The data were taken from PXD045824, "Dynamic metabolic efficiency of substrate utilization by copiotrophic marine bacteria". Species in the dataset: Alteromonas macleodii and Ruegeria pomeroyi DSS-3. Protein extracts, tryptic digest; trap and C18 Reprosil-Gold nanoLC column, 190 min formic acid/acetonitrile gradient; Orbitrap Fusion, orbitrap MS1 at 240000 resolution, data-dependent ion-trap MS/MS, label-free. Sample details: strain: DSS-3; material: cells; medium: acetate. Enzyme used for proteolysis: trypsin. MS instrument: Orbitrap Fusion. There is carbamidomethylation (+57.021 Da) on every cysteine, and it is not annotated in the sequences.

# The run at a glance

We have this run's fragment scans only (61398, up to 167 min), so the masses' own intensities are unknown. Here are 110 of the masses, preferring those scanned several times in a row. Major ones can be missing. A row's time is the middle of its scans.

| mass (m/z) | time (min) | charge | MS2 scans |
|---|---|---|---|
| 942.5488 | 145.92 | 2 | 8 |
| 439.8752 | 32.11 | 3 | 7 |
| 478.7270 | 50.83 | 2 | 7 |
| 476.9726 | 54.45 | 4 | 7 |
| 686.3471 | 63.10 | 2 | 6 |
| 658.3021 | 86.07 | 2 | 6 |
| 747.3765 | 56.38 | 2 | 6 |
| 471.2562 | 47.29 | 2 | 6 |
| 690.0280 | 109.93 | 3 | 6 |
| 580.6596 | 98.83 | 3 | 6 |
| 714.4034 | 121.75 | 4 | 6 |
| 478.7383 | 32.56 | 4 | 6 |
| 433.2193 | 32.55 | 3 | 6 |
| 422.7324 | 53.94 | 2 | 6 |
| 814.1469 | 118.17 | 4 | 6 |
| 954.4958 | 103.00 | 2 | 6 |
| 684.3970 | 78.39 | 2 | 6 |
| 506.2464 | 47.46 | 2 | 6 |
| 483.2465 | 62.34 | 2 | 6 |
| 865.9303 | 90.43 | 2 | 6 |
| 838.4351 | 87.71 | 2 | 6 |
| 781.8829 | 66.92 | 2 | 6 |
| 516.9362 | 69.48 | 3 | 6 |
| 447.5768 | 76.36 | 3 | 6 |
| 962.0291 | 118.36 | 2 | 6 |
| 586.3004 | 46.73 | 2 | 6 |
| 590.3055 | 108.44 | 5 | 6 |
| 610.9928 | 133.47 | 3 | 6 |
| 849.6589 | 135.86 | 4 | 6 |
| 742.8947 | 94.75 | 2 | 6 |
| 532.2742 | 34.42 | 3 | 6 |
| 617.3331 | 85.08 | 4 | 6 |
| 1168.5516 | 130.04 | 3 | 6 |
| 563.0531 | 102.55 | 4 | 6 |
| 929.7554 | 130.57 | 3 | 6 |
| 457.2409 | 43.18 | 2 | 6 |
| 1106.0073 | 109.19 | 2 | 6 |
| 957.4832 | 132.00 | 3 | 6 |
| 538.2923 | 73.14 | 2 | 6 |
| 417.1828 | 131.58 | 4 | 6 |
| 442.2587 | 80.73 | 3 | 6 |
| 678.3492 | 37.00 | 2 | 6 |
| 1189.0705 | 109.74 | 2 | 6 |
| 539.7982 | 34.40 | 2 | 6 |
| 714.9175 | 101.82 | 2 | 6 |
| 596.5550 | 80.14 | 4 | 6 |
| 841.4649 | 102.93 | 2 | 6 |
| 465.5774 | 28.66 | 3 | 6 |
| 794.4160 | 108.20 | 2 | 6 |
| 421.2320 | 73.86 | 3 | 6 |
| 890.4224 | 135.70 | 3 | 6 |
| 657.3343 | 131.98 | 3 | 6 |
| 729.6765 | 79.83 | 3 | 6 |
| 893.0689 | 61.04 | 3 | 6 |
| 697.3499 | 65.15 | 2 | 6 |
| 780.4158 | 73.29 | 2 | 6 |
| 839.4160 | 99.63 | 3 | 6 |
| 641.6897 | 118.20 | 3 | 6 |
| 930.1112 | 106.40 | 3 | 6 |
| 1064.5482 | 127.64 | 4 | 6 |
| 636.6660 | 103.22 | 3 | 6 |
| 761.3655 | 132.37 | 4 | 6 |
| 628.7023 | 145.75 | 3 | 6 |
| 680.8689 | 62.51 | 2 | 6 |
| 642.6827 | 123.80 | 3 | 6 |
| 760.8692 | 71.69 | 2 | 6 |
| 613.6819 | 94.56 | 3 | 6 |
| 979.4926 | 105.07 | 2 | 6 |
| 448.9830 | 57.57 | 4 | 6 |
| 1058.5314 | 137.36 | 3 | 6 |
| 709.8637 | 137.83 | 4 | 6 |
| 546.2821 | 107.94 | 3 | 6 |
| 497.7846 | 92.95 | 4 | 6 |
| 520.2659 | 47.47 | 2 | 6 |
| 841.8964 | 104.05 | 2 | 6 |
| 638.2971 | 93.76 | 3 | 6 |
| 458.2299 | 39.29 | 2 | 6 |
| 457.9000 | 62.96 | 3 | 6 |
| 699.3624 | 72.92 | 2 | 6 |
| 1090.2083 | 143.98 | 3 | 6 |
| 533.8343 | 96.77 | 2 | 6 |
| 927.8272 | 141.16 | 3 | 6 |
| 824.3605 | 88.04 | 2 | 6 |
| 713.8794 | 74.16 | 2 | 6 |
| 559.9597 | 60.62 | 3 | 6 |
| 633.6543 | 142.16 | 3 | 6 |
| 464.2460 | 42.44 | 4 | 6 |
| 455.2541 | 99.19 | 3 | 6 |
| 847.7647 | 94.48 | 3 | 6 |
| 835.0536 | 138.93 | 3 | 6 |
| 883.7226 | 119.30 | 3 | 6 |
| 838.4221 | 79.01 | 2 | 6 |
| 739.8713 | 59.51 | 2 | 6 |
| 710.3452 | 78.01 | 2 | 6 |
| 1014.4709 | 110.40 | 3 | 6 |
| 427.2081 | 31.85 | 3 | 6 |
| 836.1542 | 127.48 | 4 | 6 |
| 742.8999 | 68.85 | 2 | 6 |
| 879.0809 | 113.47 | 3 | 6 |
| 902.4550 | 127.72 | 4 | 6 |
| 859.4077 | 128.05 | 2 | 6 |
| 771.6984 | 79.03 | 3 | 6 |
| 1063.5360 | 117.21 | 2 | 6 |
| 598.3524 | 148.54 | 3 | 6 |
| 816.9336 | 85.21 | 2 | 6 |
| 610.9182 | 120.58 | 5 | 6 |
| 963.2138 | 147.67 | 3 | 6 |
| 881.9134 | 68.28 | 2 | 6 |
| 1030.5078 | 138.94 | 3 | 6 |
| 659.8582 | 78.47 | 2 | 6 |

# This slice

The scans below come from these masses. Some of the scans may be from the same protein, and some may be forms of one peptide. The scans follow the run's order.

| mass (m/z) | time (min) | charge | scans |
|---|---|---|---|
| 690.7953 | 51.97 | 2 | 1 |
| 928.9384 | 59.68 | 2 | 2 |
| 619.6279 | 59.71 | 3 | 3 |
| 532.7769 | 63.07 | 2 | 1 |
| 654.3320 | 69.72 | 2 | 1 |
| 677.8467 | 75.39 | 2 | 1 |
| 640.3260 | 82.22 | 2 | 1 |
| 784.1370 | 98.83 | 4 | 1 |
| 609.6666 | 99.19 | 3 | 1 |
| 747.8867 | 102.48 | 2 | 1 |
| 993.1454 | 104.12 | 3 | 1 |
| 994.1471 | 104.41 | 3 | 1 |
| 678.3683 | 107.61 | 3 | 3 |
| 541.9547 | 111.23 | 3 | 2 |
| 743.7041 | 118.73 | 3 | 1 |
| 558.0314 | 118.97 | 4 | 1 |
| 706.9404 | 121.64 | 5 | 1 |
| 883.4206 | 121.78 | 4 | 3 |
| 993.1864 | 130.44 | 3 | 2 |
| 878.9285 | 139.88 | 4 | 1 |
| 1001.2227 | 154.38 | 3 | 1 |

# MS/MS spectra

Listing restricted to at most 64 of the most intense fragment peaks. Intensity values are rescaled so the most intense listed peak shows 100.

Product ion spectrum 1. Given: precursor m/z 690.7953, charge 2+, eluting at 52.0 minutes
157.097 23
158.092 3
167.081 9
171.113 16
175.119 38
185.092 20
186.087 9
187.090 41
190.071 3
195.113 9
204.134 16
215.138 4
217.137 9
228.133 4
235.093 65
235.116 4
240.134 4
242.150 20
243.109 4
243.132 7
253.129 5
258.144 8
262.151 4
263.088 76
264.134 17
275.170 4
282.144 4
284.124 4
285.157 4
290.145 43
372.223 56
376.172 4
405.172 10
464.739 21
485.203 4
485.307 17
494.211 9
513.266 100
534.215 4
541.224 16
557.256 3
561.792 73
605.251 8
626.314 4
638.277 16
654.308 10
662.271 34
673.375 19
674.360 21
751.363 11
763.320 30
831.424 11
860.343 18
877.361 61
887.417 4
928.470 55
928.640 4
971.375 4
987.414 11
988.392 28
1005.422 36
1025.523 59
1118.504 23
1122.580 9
Fragment annotation: no ion series assigned
Call: not identified
Some peaks fit a peptide that may have been co-isolated: VASPPPGSSDIPAGK/2 at m/z 690.36, with 171.113 is b2, 204.134 is y2, 258.144 is b3, 275.170 is y3, 372.223 is y4, 485.307 is y5, 831.424 is y9, 928.470 is y10, 1025.523 is y11, 1122.580 is y12

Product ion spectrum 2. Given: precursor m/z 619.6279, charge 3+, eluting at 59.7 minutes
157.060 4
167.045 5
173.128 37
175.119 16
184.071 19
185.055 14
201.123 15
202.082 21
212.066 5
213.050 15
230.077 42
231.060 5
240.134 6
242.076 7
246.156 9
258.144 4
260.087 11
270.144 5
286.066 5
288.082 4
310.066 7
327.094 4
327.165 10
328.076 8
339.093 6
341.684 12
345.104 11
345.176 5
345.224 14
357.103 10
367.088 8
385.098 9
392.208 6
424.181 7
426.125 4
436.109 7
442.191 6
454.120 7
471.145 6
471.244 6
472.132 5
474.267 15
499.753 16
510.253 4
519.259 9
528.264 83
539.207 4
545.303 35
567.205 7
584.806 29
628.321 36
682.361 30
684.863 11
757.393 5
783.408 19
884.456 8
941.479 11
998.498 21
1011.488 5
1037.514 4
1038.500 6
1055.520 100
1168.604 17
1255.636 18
Fragment annotation: 175.119 is y1, 246.156 is y2, 345.224 is y3, 474.267 is y4, 545.303 is y5, 682.361 is y6, 341.684 is y6++, 783.408 is y7, 392.208 is y7++, 884.456 is y8, 941.479 is y9, 471.244 is y9++, 998.498 is y10, 499.753 is y10++, 1055.520 is y11, 528.264 is y11++, 1168.604 is y12, 584.806 is y12++, 1255.636 is y13, 628.321 is y13++, 684.863 is y14++, 230.077 is b2, 345.104 is b3, 1037.514 is y11-H2O, 1038.500 is y11-NH3, 519.259 is y11-H2O++, 212.066 is b2-H2O, 213.050 is b2-NH3, 327.094 is b3-H2O, 328.076 is b3-NH3, 385.098 is b4-NH3, 471.145 is b5-H2O, 472.132 is b5-NH3, 202.082 is a2, 173.128 is int SL-CO, 201.123 is int SL, 231.060 is int DD, 240.134 is int GSL-H2O, 242.076 is int DGS-H2O, 258.144 is int GSL, 260.087 is int DGS, 288.082 is int DDG, 345.176 is int GSLS
Call: NDDGSLSIGGGTTHAEVAR, 0.99
From: Carbon monoxide dehydrogenase, medium subunit, putative (SPO1520, Q5LT94)

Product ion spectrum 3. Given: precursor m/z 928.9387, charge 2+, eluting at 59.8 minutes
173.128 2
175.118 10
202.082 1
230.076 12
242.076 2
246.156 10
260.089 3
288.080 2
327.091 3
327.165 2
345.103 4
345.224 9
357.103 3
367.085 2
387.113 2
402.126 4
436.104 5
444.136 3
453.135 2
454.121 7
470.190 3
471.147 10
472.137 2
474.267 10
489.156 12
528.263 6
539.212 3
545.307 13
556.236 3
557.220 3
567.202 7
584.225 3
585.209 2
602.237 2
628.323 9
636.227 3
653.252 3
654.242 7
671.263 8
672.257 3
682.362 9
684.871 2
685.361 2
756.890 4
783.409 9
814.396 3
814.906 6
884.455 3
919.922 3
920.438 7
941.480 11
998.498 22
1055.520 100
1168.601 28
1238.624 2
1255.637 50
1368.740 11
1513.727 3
The same neutral mass as scan 2, at another charge and at about the same time. Shared peaks include that scan's y8, y9, y10, y11, y11++, y12, y13 and y13++.
Fragment annotation: 175.118 is y1, 246.156 is y2, 345.224 is y3, 474.267 is y4, 545.307 is y5, 682.362 is y6, 783.409 is y7, 884.455 is y8, 941.480 is y9, 998.498 is y10, 1055.520 is y11, 528.263 is y11++, 1168.601 is y12, 1255.637 is y13, 628.323 is y13++, 756.890 is y16++, 814.396 is y17++, 230.076 is b2, 345.103 is b3, 402.126 is b4, 489.156 is b5, 602.237 is b6, 327.091 is b3-H2O, 471.147 is b5-H2O, 584.225 is b6-H2O, 585.209 is b6-NH3, 671.263 is b7-H2O, 202.082 is a2, 242.076 is int DGS-H2O, 260.089 is int DGS, 288.080 is int DDG
Call: NDDGSLSIGGGTTHAEVAR, 0.99
From: Carbon monoxide dehydrogenase, medium subunit, putative (SPO1520, Q5LT94)

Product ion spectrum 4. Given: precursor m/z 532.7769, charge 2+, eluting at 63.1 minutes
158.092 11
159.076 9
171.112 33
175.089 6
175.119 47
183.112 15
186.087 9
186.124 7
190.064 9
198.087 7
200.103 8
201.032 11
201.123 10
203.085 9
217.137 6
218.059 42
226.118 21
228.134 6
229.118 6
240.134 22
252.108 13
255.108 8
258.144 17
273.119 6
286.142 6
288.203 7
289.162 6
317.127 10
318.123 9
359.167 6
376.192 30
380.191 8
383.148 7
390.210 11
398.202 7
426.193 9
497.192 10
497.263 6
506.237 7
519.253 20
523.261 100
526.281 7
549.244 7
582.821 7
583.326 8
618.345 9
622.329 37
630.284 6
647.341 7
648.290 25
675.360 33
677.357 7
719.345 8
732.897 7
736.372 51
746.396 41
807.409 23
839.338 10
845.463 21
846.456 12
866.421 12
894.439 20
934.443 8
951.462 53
Fragment annotation: 175.119 is y1, 289.162 is y2, 376.192 is y3, 523.261 is y4, 622.329 is y5, 736.372 is y6, 807.409 is y7, 894.439 is y8, 951.462 is y9, 171.112 is b2, 258.144 is b3, 158.092 is y1-NH3, 359.167 is y3-NH3, 506.237 is y4-NH3, 719.345 is y6-NH3, 934.443 is y9-NH3, 240.134 is b3-H2O, 426.193 is b5-NH3, 159.076 is int SA, 186.087 is int AN, 255.108 is int SAN-H2O, 273.119 is int SAN
Call: LGSANVFSNR, 0.99
From: BadF/BadG/BcrA/BcrD ATPase family protein (SPO1841, Q5LSC7)
Another precursor seems to contribute: GCVAGGLICR/2 at m/z 531.76, with 218.059 is b2, 317.127 is b3, 675.360 is y6, 746.396 is y7, 845.463 is y8

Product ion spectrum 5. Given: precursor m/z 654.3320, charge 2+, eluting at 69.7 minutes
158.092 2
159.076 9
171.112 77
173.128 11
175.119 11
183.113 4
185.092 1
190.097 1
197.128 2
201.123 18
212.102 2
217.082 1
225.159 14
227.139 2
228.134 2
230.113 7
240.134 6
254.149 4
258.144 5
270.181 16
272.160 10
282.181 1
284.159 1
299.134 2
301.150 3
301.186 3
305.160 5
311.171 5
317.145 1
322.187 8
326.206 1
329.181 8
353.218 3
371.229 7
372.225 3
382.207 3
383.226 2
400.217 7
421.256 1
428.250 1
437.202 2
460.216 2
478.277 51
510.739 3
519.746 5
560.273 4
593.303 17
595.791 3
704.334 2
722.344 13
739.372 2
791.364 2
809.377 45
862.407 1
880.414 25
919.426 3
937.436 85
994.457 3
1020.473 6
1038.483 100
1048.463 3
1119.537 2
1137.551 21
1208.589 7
Fragment annotation: 175.119 is y1, 322.187 is y2, 421.256 is y3, 478.277 is y4, 593.303 is y5, 722.344 is y6, 809.377 is y7, 880.414 is y8, 937.436 is y9, 1038.483 is y10, 519.746 is y10++, 1137.551 is y11, 1208.589 is y12, 171.112 is b2, 270.181 is b3, 371.229 is b4, 428.250 is b5, 158.092 is y1-NH3, 305.160 is y2-NH3, 704.334 is y6-H2O, 791.364 is y7-H2O, 862.407 is y8-H2O, 919.426 is y9-H2O, 460.216 is y9-H2O++, 1020.473 is y10-H2O, 510.739 is y10-H2O++, 1119.537 is y11-H2O, 560.273 is y11-H2O++, 595.791 is y12-H2O++, 353.218 is b4-H2O, 159.076 is int TG, 173.128 is int VT-CO, 183.113 is int VT-H2O, 201.123 is int VT, 212.102 is int TGA-H2O, 217.082 is int SE, 230.113 is int TGA, 240.134 is int VTG-H2O, 254.149 is int AVT-H2O, 258.144 is int VTG, 272.160 is int AVT, 317.145 is int TGAS, 329.181 is int AVTG
Call: VAVTGASEDGVFR, 0.99
From: Carbon monoxide dehydrogenase, medium subunit, putative (SPO1520, Q5LT94)

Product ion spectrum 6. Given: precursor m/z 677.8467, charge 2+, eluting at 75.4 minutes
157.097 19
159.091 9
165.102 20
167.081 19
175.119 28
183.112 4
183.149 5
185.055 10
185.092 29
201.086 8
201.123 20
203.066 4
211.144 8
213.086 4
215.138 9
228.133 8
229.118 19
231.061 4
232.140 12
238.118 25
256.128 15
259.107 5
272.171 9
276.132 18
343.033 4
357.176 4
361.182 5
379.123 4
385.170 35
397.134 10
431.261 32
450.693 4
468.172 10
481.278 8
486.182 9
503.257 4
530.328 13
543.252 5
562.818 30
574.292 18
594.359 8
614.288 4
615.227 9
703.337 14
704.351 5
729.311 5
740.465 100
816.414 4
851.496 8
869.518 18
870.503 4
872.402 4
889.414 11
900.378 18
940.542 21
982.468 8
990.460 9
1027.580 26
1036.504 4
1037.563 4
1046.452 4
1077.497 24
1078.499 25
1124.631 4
Fragment annotation: 431.261 is y4, 530.328 is y5, 740.465 is y7, 940.542 is y9, 1027.580 is y10, 1124.631 is y11, 562.818 is y11++, 231.061 is b2, 486.182 is b5, 615.227 is b6, 851.496 is y8-H2O, 397.134 is b4-H2O, 468.172 is b5-H2O, 203.066 is a2, 238.118 is int PSA-H2O, 256.128 is int PSA, 385.170 is int PSAE, 481.278 is int PLVGN, 594.359 is int PLVGNI
Call: DDPSAEPLVGNIK, 0.99
From: TetR/AcrR family transcriptional regulator (KBY27_20160, A0A9Q3WQY7)
Another precursor seems to contribute: FQSTWEAAAEGR/2 at m/z 676.81, with 175.119 is y1, 232.140 is y2, 276.132 is b2, 361.182 is y3, 503.257 is y5, 574.292 is y6, 703.337 is y7, 889.414 is y8, 990.460 is y9, 1077.497 is y10

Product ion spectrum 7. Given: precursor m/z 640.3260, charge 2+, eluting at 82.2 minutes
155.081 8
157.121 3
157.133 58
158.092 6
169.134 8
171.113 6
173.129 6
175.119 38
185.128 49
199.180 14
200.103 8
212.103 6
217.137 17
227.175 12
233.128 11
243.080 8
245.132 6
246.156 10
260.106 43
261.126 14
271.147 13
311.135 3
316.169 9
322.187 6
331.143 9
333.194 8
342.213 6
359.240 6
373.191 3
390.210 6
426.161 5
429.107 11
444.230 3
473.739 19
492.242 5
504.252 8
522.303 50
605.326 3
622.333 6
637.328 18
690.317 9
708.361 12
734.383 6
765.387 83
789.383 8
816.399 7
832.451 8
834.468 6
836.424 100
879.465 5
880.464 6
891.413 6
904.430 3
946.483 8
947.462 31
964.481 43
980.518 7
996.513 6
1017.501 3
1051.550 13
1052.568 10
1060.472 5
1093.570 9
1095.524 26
Fragment annotation: 175.119 is y1, 246.156 is y2, 359.240 is y3, 522.303 is y4, 637.328 is y5, 708.361 is y6, 765.387 is y7, 836.424 is y8, 964.481 is y9, 1095.524 is y10, 185.128 is b2, 316.169 is b3, 444.230 is b4, 158.092 is y1-NH3, 342.213 is y3-NH3, 946.483 is y9-H2O, 947.462 is y9-NH3, 473.739 is y9-H2O++, 157.133 is a2, 200.103 is int QA, 217.137 is int LM-CO, 245.132 is int LM, 260.106 is int MQ, 331.143 is int MQA, 373.191 is int LMQ
Call: ALMQAGADYLAR, 0.99
From: BadF/BadG/BcrA/BcrD ATPase family protein (SPO1841, Q5LSC7)
Another precursor seems to contribute: ILATSGIYLNGR/2 at m/z 639.36, with 227.175 is b2, 622.333 is y5, 879.465 is y8, 980.518 is y9, 1051.550 is y10

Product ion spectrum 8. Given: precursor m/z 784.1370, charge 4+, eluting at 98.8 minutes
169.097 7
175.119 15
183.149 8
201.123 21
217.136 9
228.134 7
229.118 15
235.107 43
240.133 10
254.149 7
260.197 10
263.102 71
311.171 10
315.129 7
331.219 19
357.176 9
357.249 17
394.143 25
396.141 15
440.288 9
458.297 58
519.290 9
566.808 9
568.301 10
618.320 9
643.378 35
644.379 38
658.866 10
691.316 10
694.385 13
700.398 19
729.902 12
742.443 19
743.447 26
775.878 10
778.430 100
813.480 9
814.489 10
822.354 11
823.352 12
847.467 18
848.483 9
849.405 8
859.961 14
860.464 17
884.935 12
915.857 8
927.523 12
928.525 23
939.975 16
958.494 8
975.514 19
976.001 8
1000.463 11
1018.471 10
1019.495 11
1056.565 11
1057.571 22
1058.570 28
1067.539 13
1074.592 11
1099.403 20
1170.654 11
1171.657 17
Fragment annotation: 175.119 is y1, 331.219 is y2, 566.808 is y11++, 658.866 is y13++, 694.385 is y14++, 729.902 is y15++, 778.430 is y16++, 519.290 is y16+++, 859.961 is y17++, 939.975 is y18++, 1067.539 is y21++, 1000.463 is b11, 1057.571 is y10-H2O, 254.149 is b3-H2O, 311.171 is b4-H2O, 568.301 is b7-H2O, 228.134 is int IGG, 240.133 is int PAA, 860.464 is y17++ iso1, 1058.570 is y10-H2O iso1
Call: GTIGGSLANNDPSACYPAAALGSGATIVTDRR, 0.90
From: Carbon monoxide dehydrogenase, medium subunit, putative (SPO1520, Q5LT94)
Another precursor seems to contribute: VEQQNGTLHGVIVQFGGQTPLK/3 at m/z 784.09, with 229.118 is b2, 260.197 is y2, 357.176 is b3, 357.249 is y3, 458.297 is y4, 643.378 is y6, 700.398 is y7, 847.467 is y8, 1074.592 is y10

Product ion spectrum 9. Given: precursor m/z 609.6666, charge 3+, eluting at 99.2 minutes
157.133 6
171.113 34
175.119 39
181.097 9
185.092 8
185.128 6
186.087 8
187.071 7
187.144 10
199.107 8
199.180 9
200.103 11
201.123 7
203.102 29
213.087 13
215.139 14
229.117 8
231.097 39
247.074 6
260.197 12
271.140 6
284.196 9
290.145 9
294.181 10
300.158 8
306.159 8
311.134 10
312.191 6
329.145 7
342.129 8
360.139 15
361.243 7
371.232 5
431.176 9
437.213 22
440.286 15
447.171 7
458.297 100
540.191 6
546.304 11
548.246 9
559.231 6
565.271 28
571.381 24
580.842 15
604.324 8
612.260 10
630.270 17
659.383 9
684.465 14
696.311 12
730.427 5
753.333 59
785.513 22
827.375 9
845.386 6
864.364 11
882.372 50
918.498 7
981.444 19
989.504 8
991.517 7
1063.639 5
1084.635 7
Fragment annotation: 260.197 is y2, 361.243 is y3, 458.297 is y4, 571.381 is y5, 684.465 is y6, 785.513 is y7, 1084.635 is y11, 231.097 is b2, 360.139 is b3, 431.176 is b4, 559.231 is b5, 630.270 is b6, 440.286 is y4-H2O, 213.087 is b2-H2O, 342.129 is b3-H2O, 612.260 is b6-H2O, 203.102 is a2, 271.140 is int AQA, 294.181 is int IPT-H2O, 311.134 is int EAQ-H2O, 312.191 is int IPT, 329.145 is int EAQ
Call: TEEAQALGGGQTLIPTLK, 0.99
From: Carbon monoxide dehydrogenase, medium subunit, putative (SPO1520, Q5LT94)
Another precursor seems to contribute: GLETETDVVEGMQFDR/3 at m/z 609.28, with 171.113 is b2, 175.119 is y1, 290.145 is y2, 437.213 is y3, 565.271 is y4, 696.311 is y5, 753.333 is y6, 845.386 is b8, 882.372 is y7, 981.444 is y8

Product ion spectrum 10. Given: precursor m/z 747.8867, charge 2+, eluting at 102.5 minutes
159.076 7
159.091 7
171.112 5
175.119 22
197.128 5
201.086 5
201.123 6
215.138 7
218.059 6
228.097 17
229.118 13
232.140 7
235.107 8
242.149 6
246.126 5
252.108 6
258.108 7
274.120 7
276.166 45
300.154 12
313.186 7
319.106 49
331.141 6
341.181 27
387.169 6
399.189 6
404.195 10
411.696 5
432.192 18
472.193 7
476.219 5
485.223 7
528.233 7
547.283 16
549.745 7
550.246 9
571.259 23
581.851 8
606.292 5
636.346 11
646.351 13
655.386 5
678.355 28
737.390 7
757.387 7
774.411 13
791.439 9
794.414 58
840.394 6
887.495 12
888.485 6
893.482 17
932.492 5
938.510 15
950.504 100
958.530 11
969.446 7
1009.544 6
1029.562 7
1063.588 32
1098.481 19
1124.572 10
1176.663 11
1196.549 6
Fragment annotation: 175.119 is y1, 232.140 is y2, 636.346 is y6, 737.390 is y7, 794.414 is y8, 893.482 is y9, 950.504 is y10, 1063.588 is y11, 1176.663 is y12, 159.076 is b2, 319.106 is b3, 432.192 is b4, 932.492 is y10-H2O, 404.195 is a4, 171.112 is int IG, 218.059 is int GC, 235.107 is int SF, 246.126 is int CL-CO, 274.120 is int CL, 331.141 is int GCL
Call: TGCLIGVGTGSFLGR, 0.99
From: BadF/BadG/BcrA/BcrD ATPase family protein (SPO1841, Q5LSC7)
Another precursor seems to contribute: NHGYVPTAEELAAIQVGVDTR/3 at m/z 747.38, with 252.108 is b2, 276.166 is y2, 472.193 is b4, 547.283 is y5, 571.259 is b5, 646.351 is y6, 774.411 is y7, 840.394 is b8, 887.495 is y8, 958.530 is y9, 969.446 is b9, 1029.562 is y10, 1098.481 is b10

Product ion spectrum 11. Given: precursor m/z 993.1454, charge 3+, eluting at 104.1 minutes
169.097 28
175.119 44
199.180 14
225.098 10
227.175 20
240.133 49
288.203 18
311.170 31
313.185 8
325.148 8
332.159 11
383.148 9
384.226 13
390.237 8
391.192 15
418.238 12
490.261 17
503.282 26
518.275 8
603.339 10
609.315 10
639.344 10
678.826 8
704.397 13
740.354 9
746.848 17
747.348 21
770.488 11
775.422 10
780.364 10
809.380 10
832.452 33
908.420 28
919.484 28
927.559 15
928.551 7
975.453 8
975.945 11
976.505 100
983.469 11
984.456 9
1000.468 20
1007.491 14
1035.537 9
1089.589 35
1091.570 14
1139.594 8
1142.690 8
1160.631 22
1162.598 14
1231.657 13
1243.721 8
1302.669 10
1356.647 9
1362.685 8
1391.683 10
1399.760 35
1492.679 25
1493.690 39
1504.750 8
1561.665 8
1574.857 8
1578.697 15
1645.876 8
Fragment annotation: 175.119 is y1, 391.192 is y3, 490.261 is y4, 603.339 is y5, 704.397 is y6, 775.422 is y7, 832.452 is y8, 919.484 is y9, 976.505 is y10, 1089.589 is y11, 1160.631 is y12, 1231.657 is y13, 1399.760 is y15, 1000.468 is b11, 1578.697 is b16, 311.170 is b4-H2O, 639.344 is b8-H2O, 1561.665 is b16-NH3, 169.097 is int PA, 240.133 is int PAA, 313.185 is int AALG, 332.159 is int YPA
Call: GTIGGSLANNDPSACYPAAALGSGATIVTDR, 0.90
From: Carbon monoxide dehydrogenase, medium subunit, putative (SPO1520, Q5LT94)

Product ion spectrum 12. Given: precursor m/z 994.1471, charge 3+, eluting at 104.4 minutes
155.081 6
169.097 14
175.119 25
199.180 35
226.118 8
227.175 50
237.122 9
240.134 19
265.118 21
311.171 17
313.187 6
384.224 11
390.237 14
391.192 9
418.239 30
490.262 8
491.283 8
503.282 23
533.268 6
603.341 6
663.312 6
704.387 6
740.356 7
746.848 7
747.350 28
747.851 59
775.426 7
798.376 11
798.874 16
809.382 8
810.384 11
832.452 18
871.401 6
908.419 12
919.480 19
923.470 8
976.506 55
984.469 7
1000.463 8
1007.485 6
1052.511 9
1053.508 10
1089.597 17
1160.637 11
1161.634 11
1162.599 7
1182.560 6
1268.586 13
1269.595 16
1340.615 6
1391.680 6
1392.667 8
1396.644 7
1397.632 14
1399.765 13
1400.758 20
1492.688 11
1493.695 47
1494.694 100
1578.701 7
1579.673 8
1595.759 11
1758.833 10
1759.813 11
Fragment annotation: 175.119 is y1, 391.192 is y3, 490.262 is y4, 603.341 is y5, 704.387 is y6, 775.426 is y7, 832.452 is y8, 919.480 is y9, 976.506 is y10, 1089.597 is y11, 1160.637 is y12, 1399.765 is y15, 1000.463 is b11, 1578.701 is b16, 237.122 is y4-NH3++, 311.171 is b4-H2O, 1397.632 is b15-H2O, 240.134 is int PAA, 313.187 is int AALG, 1161.634 is y12 iso1, 1400.758 is y15 iso1
Call: GTIGGSLANNDPSACYPAAALGSGATIVTDR as its M+3 isotope, 0.60; GTIGGSLANN(deam)DPSACYPAAALGSGATIVTDR as its M+2 isotope, 0.15; GTIGGSLAN(deam)NDPSACYPAAALGSGATIVTDR as its M+2 isotope, 0.10
A deamidated peptide is hard to tell from a heavier isotope of the unmodified one.
From: Carbon monoxide dehydrogenase, medium subunit, putative (SPO1520, Q5LT94)

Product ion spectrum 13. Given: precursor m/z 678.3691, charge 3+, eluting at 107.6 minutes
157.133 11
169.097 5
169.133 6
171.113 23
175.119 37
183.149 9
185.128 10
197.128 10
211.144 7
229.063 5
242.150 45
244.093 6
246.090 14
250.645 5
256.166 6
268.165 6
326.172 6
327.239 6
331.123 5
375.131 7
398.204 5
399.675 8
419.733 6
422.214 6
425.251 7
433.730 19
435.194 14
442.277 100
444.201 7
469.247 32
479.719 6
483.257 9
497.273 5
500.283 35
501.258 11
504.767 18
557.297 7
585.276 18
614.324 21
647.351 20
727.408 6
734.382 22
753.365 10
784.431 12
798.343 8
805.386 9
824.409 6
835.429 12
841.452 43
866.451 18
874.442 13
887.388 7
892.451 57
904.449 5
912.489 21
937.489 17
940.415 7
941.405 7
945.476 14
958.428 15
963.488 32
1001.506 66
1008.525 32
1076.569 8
Fragment annotation: 175.119 is y1, 442.277 is y4, 614.324 is y6, 727.408 is y7, 784.431 is y8, 841.452 is y9, 912.489 is y10, 422.214 is b5, 585.276 is b6, 753.365 is b8, 866.451 is b9, 433.730 is b9++, 937.489 is b10, 469.247 is b10++, 1008.525 is b11, 504.767 is b11++, 425.251 is y4-NH3, 157.133 is int AL-CO, 169.097 is int PA, 171.113 is int GI, 185.128 is int AL, 242.150 is int LAG, 256.166 is int ALA, 268.165 is int PAV
Call: AAAAHYPALAALAGGIGDPAVR, 0.99
From: Carbon monoxide dehydrogenase, medium subunit, putative (SPO1520, Q5LT94)

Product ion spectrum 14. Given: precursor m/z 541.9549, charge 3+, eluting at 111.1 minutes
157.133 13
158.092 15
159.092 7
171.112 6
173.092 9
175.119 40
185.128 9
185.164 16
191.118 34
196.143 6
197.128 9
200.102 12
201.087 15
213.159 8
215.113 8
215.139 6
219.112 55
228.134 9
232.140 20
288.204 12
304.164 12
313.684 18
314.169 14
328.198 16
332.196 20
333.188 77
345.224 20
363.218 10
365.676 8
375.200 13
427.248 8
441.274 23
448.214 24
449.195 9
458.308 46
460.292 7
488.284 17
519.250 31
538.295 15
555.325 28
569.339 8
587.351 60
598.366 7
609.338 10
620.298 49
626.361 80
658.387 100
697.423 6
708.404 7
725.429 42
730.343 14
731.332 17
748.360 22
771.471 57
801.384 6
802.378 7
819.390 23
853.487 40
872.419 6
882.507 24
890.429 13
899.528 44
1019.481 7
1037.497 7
Fragment annotation: 175.119 is y1, 333.188 is y3, 448.214 is y4, 519.250 is y5, 620.298 is y6, 748.360 is y7, 819.390 is y8, 890.429 is y9, 1037.497 is y10, 219.112 is b2, 332.196 is b3, 488.284 is b5, 587.351 is b6, 158.092 is y1-NH3, 730.343 is y7-H2O, 731.332 is y7-NH3, 365.676 is y7-H2O++, 801.384 is y8-H2O, 872.419 is y9-H2O, 1019.481 is y10-H2O, 569.339 is b6-H2O, 191.118 is a2, 460.292 is a5, 157.133 is int AL-CO, 173.092 is int TA, 185.128 is int AL, 185.164 is int LV-CO, 200.102 is int AQ, 213.159 is int LV, 304.164 is int GVF, 375.200 is int GVFA
Call: FALVGVFAAQTADGTR, 0.99
From: Carbon monoxide dehydrogenase, medium subunit, putative (SPO1520, Q5LT94)
Another precursor seems to contribute: KGAALNAVQIAELLGR/3 at m/z 541.99, with 232.140 is y2, 328.198 is b4, 345.224 is y3, 458.308 is y4, 555.325 is b6, 626.361 is b7, 658.387 is y6, 725.429 is b8, 771.471 is y7, 853.487 is b9, 899.528 is y8

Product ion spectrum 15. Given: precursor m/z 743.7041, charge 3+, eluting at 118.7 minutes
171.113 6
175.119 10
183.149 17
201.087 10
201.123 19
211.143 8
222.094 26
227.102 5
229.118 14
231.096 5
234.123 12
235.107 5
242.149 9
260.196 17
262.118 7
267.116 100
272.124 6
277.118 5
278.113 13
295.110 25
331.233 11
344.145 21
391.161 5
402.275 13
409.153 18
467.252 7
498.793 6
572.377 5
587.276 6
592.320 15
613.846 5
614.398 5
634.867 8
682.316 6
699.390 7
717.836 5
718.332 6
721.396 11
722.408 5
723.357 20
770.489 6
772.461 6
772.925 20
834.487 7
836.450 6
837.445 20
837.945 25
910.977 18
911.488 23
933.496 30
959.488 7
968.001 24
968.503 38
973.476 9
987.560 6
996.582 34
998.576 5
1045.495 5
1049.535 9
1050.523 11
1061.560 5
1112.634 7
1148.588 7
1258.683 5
Fragment annotation: 260.196 is y2, 331.233 is y3, 402.275 is y4, 572.377 is y6, 772.461 is y8, 1112.634 is y12, 634.867 is y13++, 699.390 is y14++, 772.925 is y15++, 837.445 is y16++, 910.977 is y17++, 968.001 is y18++, 1049.535 is y19++, 295.110 is b2, 409.153 is b3, 959.488 is y18-NH3++, 267.116 is a2, 242.149 is int AVA, 272.124 is int AEA, 391.161 is int NFE, 837.945 is y16++ iso1, 968.503 is y18++ iso1
Call: MYNFEFERPGSVAEAVAALK, 0.99
From: Carbon monoxide dehydrogenase, medium subunit, putative (SPO1520, Q5LT94)
Another precursor seems to contribute: VLHSGVGAITETDVGLAEASGAPIMGFNVR/4 at m/z 742.88, with 175.119 is y1, 592.320 is y5, 721.396 is b8, 723.357 is y6, 834.487 is b9, 933.496 is y8, 1061.560 is y10, 1148.588 is y11

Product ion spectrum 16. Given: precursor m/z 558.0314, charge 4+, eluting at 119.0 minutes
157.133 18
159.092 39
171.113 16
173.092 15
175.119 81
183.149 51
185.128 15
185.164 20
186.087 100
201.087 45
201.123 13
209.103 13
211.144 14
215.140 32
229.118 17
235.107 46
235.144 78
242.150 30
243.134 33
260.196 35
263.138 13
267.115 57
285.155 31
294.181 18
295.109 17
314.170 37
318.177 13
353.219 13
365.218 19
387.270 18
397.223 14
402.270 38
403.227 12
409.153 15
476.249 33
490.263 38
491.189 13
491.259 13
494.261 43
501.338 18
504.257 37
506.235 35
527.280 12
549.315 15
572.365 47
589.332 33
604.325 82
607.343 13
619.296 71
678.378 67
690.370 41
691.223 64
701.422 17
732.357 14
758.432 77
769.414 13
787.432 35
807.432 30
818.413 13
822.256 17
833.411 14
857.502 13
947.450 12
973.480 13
The same neutral mass as scan 15, in a different charge state and at about the same time. Recurring here: scan 15's b2, b3, y2 and y4.
Fragment annotation: 260.196 is y2, 402.270 is y4, 501.338 is y5, 701.422 is y7, 295.109 is b2, 409.153 is b3, 267.115 is a2
Call: MYNFEFERPGSVAEAVAALK, 0.90
From: Carbon monoxide dehydrogenase, medium subunit, putative (SPO1520, Q5LT94)
Another precursor seems to contribute: HAAPELAQVWNAVLR/3 at m/z 558.97, with 175.119 is y1, 209.103 is b2, 387.270 is y3, 506.235 is b5, 758.432 is y6, 818.413 is b8, 857.502 is y7

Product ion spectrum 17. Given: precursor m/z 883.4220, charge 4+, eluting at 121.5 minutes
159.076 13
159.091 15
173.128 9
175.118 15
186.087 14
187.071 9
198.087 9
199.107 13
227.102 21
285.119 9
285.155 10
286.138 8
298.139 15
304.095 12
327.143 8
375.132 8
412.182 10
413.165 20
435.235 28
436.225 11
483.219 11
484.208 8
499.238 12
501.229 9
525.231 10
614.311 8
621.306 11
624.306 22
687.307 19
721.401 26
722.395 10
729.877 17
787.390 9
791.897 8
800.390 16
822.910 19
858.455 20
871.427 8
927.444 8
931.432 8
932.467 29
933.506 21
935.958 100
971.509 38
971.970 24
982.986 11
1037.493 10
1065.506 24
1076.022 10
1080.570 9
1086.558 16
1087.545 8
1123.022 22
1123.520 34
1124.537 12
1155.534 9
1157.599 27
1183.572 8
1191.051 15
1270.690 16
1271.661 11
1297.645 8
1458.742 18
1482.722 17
Fragment annotation: 175.118 is y1, 435.235 is y3, 721.401 is y6, 858.455 is y7, 1086.558 is y9, 1157.599 is y10, 1270.690 is y11, 1458.742 is y13, 729.877 is y13++, 787.390 is y14++, 822.910 is y15++, 935.958 is y17++, 624.306 is y17+++, 1065.506 is y20++, 1123.022 is y21++, 687.307 is b7, 800.390 is b8, 871.427 is b9, 927.444 is y17-NH3++, 327.143 is b3-H2O, 1155.534 is b13-H2O, 159.076 is int SA, 187.071 is int AD, 199.107 is int PE-CO, 227.102 is int PE, 286.138 is int IDG, 298.139 is int APE, 304.095 is int DGM, 375.132 is int DGMA, 413.165 is int PEAD, 159.091 is imm W, 1123.520 is y21++ iso1
Call: WSAAEAALASGASIDGMAPEADGMIADLHGTKPYR, 0.90
From: Carbon monoxide dehydrogenase, medium subunit, putative (SPO1520, Q5LT94)

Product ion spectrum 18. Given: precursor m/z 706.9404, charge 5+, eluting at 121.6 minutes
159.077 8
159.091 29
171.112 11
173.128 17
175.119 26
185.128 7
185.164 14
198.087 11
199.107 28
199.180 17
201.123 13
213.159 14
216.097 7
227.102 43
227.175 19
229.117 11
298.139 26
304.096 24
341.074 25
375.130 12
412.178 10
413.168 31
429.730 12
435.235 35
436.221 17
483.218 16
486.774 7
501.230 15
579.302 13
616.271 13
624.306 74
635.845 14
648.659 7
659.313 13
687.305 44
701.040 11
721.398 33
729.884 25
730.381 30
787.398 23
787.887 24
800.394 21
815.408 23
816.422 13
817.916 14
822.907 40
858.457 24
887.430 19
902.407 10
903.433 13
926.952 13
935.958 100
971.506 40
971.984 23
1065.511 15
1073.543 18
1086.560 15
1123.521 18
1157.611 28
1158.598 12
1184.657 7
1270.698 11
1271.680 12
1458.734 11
The same neutral mass as scan 17, at another charge and at about the same time. The peaks in common include scan 17's y11, y13, y13++, y14++, y15++, y17++, y17+++ and y20++.
Fragment annotation: 175.119 is y1, 435.235 is y3, 721.398 is y6, 858.457 is y7, 429.730 is y7++, 1086.560 is y9, 1157.611 is y10, 579.302 is y10++, 1270.698 is y11, 635.845 is y11++, 1458.734 is y13, 729.884 is y13++, 787.398 is y14++, 822.907 is y15++, 887.430 is y16++, 935.958 is y17++, 624.306 is y17+++, 1065.511 is y20++, 616.271 is b6, 687.305 is b7, 800.394 is b8, 926.952 is y17-H2O++, 659.313 is a7, 159.077 is int SA, 173.128 is int SI-CO, 185.128 is int AL, 198.087 is int ASG-H2O, 199.107 is int PE-CO, 201.123 is int SI, 216.097 is int ASG, 227.102 is int PE, 229.117 is int ID, 298.139 is int APE, 304.096 is int DGM, 375.130 is int DGMA, 413.168 is int PEAD, 159.091 is imm W, 730.381 is y13++ iso1
Call: WSAAEAALASGASIDGMAPEADGMIADLHGTKPYR, 0.90
From: Carbon monoxide dehydrogenase, medium subunit, putative (SPO1520, Q5LT94)

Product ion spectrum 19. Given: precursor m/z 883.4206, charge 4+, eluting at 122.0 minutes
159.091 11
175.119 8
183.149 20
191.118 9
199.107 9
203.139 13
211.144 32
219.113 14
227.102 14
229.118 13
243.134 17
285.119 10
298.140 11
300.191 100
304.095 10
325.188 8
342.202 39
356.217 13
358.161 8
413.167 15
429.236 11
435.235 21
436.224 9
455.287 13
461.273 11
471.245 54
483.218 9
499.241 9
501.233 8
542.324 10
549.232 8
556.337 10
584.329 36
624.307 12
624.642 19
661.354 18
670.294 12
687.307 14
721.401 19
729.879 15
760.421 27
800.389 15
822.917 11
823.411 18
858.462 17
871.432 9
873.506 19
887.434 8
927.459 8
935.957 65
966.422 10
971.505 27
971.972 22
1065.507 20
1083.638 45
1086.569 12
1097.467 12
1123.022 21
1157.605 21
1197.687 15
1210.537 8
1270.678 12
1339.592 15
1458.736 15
Same precursor as scan 17. The peaks in common include that scan's y11, y13, y13++, y15++, y17++, y17+++, y20++ and y21++.
Fragment annotation: 175.119 is y1, 435.235 is y3, 721.401 is y6, 858.462 is y7, 1086.569 is y9, 1157.605 is y10, 1270.678 is y11, 1458.736 is y13, 729.879 is y13++, 822.917 is y15++, 887.434 is y16++, 935.957 is y17++, 624.307 is y17+++, 1065.507 is y20++, 1123.022 is y21++, 687.307 is b7, 800.389 is b8, 871.432 is b9, 927.459 is y17-NH3++, 298.140 is int APE, 304.095 is int DGM, 413.167 is int PEAD, 159.091 is imm W, 624.642 is y17+++ iso1, 823.411 is y15++ iso1
Call: WSAAEAALASGASIDGMAPEADGMIADLHGTKPYR, 0.90
From: Carbon monoxide dehydrogenase, medium subunit, putative (SPO1520, Q5LT94)

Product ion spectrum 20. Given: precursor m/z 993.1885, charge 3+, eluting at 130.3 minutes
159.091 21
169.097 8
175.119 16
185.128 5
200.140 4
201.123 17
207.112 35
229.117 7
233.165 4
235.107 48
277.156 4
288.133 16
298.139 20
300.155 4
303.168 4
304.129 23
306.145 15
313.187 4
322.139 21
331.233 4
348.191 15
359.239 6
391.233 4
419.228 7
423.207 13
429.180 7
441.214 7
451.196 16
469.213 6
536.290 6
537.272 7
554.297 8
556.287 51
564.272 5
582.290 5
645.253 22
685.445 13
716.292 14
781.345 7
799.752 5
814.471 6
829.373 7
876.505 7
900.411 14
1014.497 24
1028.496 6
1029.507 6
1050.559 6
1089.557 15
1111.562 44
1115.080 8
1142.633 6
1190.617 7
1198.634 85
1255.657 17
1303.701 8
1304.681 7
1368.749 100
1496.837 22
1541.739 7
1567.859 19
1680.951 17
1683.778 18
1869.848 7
Fragment annotation: 175.119 is y1, 359.239 is y3, 685.445 is y7, 814.471 is y8, 1142.633 is y12, 1368.749 is y14, 1496.837 is y15, 1567.859 is y16, 1680.951 is y17, 876.505 is y18++, 1198.634 is y24++, 235.107 is b2, 322.139 is b3, 469.213 is b4, 582.290 is b5, 304.129 is b3-H2O, 451.196 is b4-H2O, 564.272 is b5-H2O, 207.112 is a2, 441.214 is a4, 554.297 is a5, 169.097 is int PA, 185.128 is int AL, 200.140 is int AK, 288.133 is int ASF-H2O, 298.139 is int PAE, 300.155 is int DAL, 306.145 is int ASF, 348.191 is int SFL, 419.228 is int ASFL, 429.180 is int PAEM, 645.253 is int PAEMTD
Call: YASFLPAEMTDALAKPEGSALEGGLVLAR, 0.90
From: BadF/BadG/BcrA/BcrD ATPase family protein (SPO1841, Q5LSC7)

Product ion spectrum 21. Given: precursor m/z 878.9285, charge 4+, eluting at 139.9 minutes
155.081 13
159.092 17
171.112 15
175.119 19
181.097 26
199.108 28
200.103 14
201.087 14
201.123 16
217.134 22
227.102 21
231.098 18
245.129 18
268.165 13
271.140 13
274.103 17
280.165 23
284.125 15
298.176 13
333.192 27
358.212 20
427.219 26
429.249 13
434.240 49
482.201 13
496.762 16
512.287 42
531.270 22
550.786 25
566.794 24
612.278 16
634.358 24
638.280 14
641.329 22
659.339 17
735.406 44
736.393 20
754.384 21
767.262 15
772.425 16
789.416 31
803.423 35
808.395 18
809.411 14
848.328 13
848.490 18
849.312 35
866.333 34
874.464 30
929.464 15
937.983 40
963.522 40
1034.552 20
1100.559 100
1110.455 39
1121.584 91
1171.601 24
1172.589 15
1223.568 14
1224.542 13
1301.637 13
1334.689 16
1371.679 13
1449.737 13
Fragment annotation: no ion series assigned
Call: no confident match
Some peaks fit a peptide that may have been co-isolated: YDENGGMVPFLATEIPTVENGGVSADLTSITWK/4 at m/z 878.68, with 333.192 is y2, 434.240 is y3, 634.358 is y5, 735.406 is y6, 767.262 is b7, 848.490 is y7, 866.333 is b8, 1034.552 is y9, 1110.455 is b10, 1121.584 is y10, 1334.689 is y13

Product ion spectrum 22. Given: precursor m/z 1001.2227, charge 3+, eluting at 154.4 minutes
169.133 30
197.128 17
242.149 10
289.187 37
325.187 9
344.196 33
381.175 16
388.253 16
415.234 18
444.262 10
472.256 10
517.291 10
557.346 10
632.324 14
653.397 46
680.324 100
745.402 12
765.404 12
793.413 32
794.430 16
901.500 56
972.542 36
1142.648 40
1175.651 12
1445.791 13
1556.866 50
Fragment annotation: 289.187 is y3, 388.253 is y4, 517.291 is y5, 632.324 is y6, 745.402 is y7, 901.500 is y9, 972.542 is y10, 1142.648 is y12, 1556.866 is y16, 653.397 is b7, 1445.791 is b15, 169.133 is int PV-CO, 197.128 is int PV, 242.149 is int AGL, 344.196 is int PVF, 381.175 is int PPDA, 415.234 is int PVFA, 472.256 is int PVFAG
Call: LVAQAGLPPDALADIPVFAGLAGVIDEVAAK, 0.90
From: BadF/BadG/BcrA/BcrD ATPase family protein (SPO1841, Q5LSC7)

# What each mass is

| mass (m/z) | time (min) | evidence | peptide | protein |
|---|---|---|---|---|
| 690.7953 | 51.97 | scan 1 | not assigned | - |
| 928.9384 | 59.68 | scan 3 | NDDGSLSIGGGTTHAEVAR | Carbon monoxide dehydrogenase, medium subunit, putative (Q5LT94) |
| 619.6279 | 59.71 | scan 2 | NDDGSLSIGGGTTHAEVAR | Carbon monoxide dehydrogenase, medium subunit, putative (Q5LT94) |
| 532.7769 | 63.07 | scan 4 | LGSANVFSNR | BadF/BadG/BcrA/BcrD ATPase family protein (Q5LSC7) |
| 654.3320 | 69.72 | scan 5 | VAVTGASEDGVFR | Carbon monoxide dehydrogenase, medium subunit, putative (Q5LT94) |
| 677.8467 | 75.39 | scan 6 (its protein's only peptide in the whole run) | DDPSAEPLVGNIK | TetR/AcrR family transcriptional regulator (A0A9Q3WQY7) (rests on one peptide) |
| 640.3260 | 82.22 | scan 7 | ALMQAGADYLAR | BadF/BadG/BcrA/BcrD ATPase family protein (Q5LSC7) |
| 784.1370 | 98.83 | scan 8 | GTIGGSLANNDPSACYPAAALGSGATIVTDRR | Carbon monoxide dehydrogenase, medium subunit, putative (Q5LT94) |
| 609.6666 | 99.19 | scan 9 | TEEAQALGGGQTLIPTLK | Carbon monoxide dehydrogenase, medium subunit, putative (Q5LT94) |
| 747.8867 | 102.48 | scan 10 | TGCLIGVGTGSFLGR | BadF/BadG/BcrA/BcrD ATPase family protein (Q5LSC7) |
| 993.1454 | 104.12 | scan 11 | GTIGGSLANNDPSACYPAAALGSGATIVTDR | Carbon monoxide dehydrogenase, medium subunit, putative (Q5LT94) |
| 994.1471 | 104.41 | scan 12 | GTIGGSLANNDPSACYPAAALGSGATIVTDR as its M+3 isotope (uncertain) | Carbon monoxide dehydrogenase, medium subunit, putative (Q5LT94) |
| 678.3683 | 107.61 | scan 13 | AAAAHYPALAALAGGIGDPAVR | Carbon monoxide dehydrogenase, medium subunit, putative (Q5LT94) |
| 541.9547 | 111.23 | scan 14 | FALVGVFAAQTADGTR | Carbon monoxide dehydrogenase, medium subunit, putative (Q5LT94) |
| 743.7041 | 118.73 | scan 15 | MYNFEFERPGSVAEAVAALK | Carbon monoxide dehydrogenase, medium subunit, putative (Q5LT94) |
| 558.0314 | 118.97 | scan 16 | MYNFEFERPGSVAEAVAALK | Carbon monoxide dehydrogenase, medium subunit, putative (Q5LT94) |
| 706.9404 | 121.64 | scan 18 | WSAAEAALASGASIDGMAPEADGMIADLHGTKPYR | Carbon monoxide dehydrogenase, medium subunit, putative (Q5LT94) |
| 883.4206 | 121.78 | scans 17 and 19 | WSAAEAALASGASIDGMAPEADGMIADLHGTKPYR | Carbon monoxide dehydrogenase, medium subunit, putative (Q5LT94) |
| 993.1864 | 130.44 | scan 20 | YASFLPAEMTDALAKPEGSALEGGLVLAR | BadF/BadG/BcrA/BcrD ATPase family protein (Q5LSC7) |
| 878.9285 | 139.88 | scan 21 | not assigned | - |
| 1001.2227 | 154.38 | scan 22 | LVAQAGLPPDALADIPVFAGLAGVIDEVAAK | BadF/BadG/BcrA/BcrD ATPase family protein (Q5LSC7) |

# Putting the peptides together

- Scans 2, 3, 5, 8, 9, 11, 12, 13, 14, 15, 16, 17, 18 and 19: 9 peptides of Carbon monoxide dehydrogenase, medium subunit, putative (SPO1520, Q5LT94). These scans cover residues 1-38, 62-102, 105-136 and 181-244 of its 260 residues.
- Scans 4, 7, 10, 20 and 22: 5 peptides of BadF/BadG/BcrA/BcrD ATPase family protein (SPO1841, Q5LSC7). These scans cover residues 34-43, 57-87, 116-130, 223-234 and 257-285 of its 296 residues.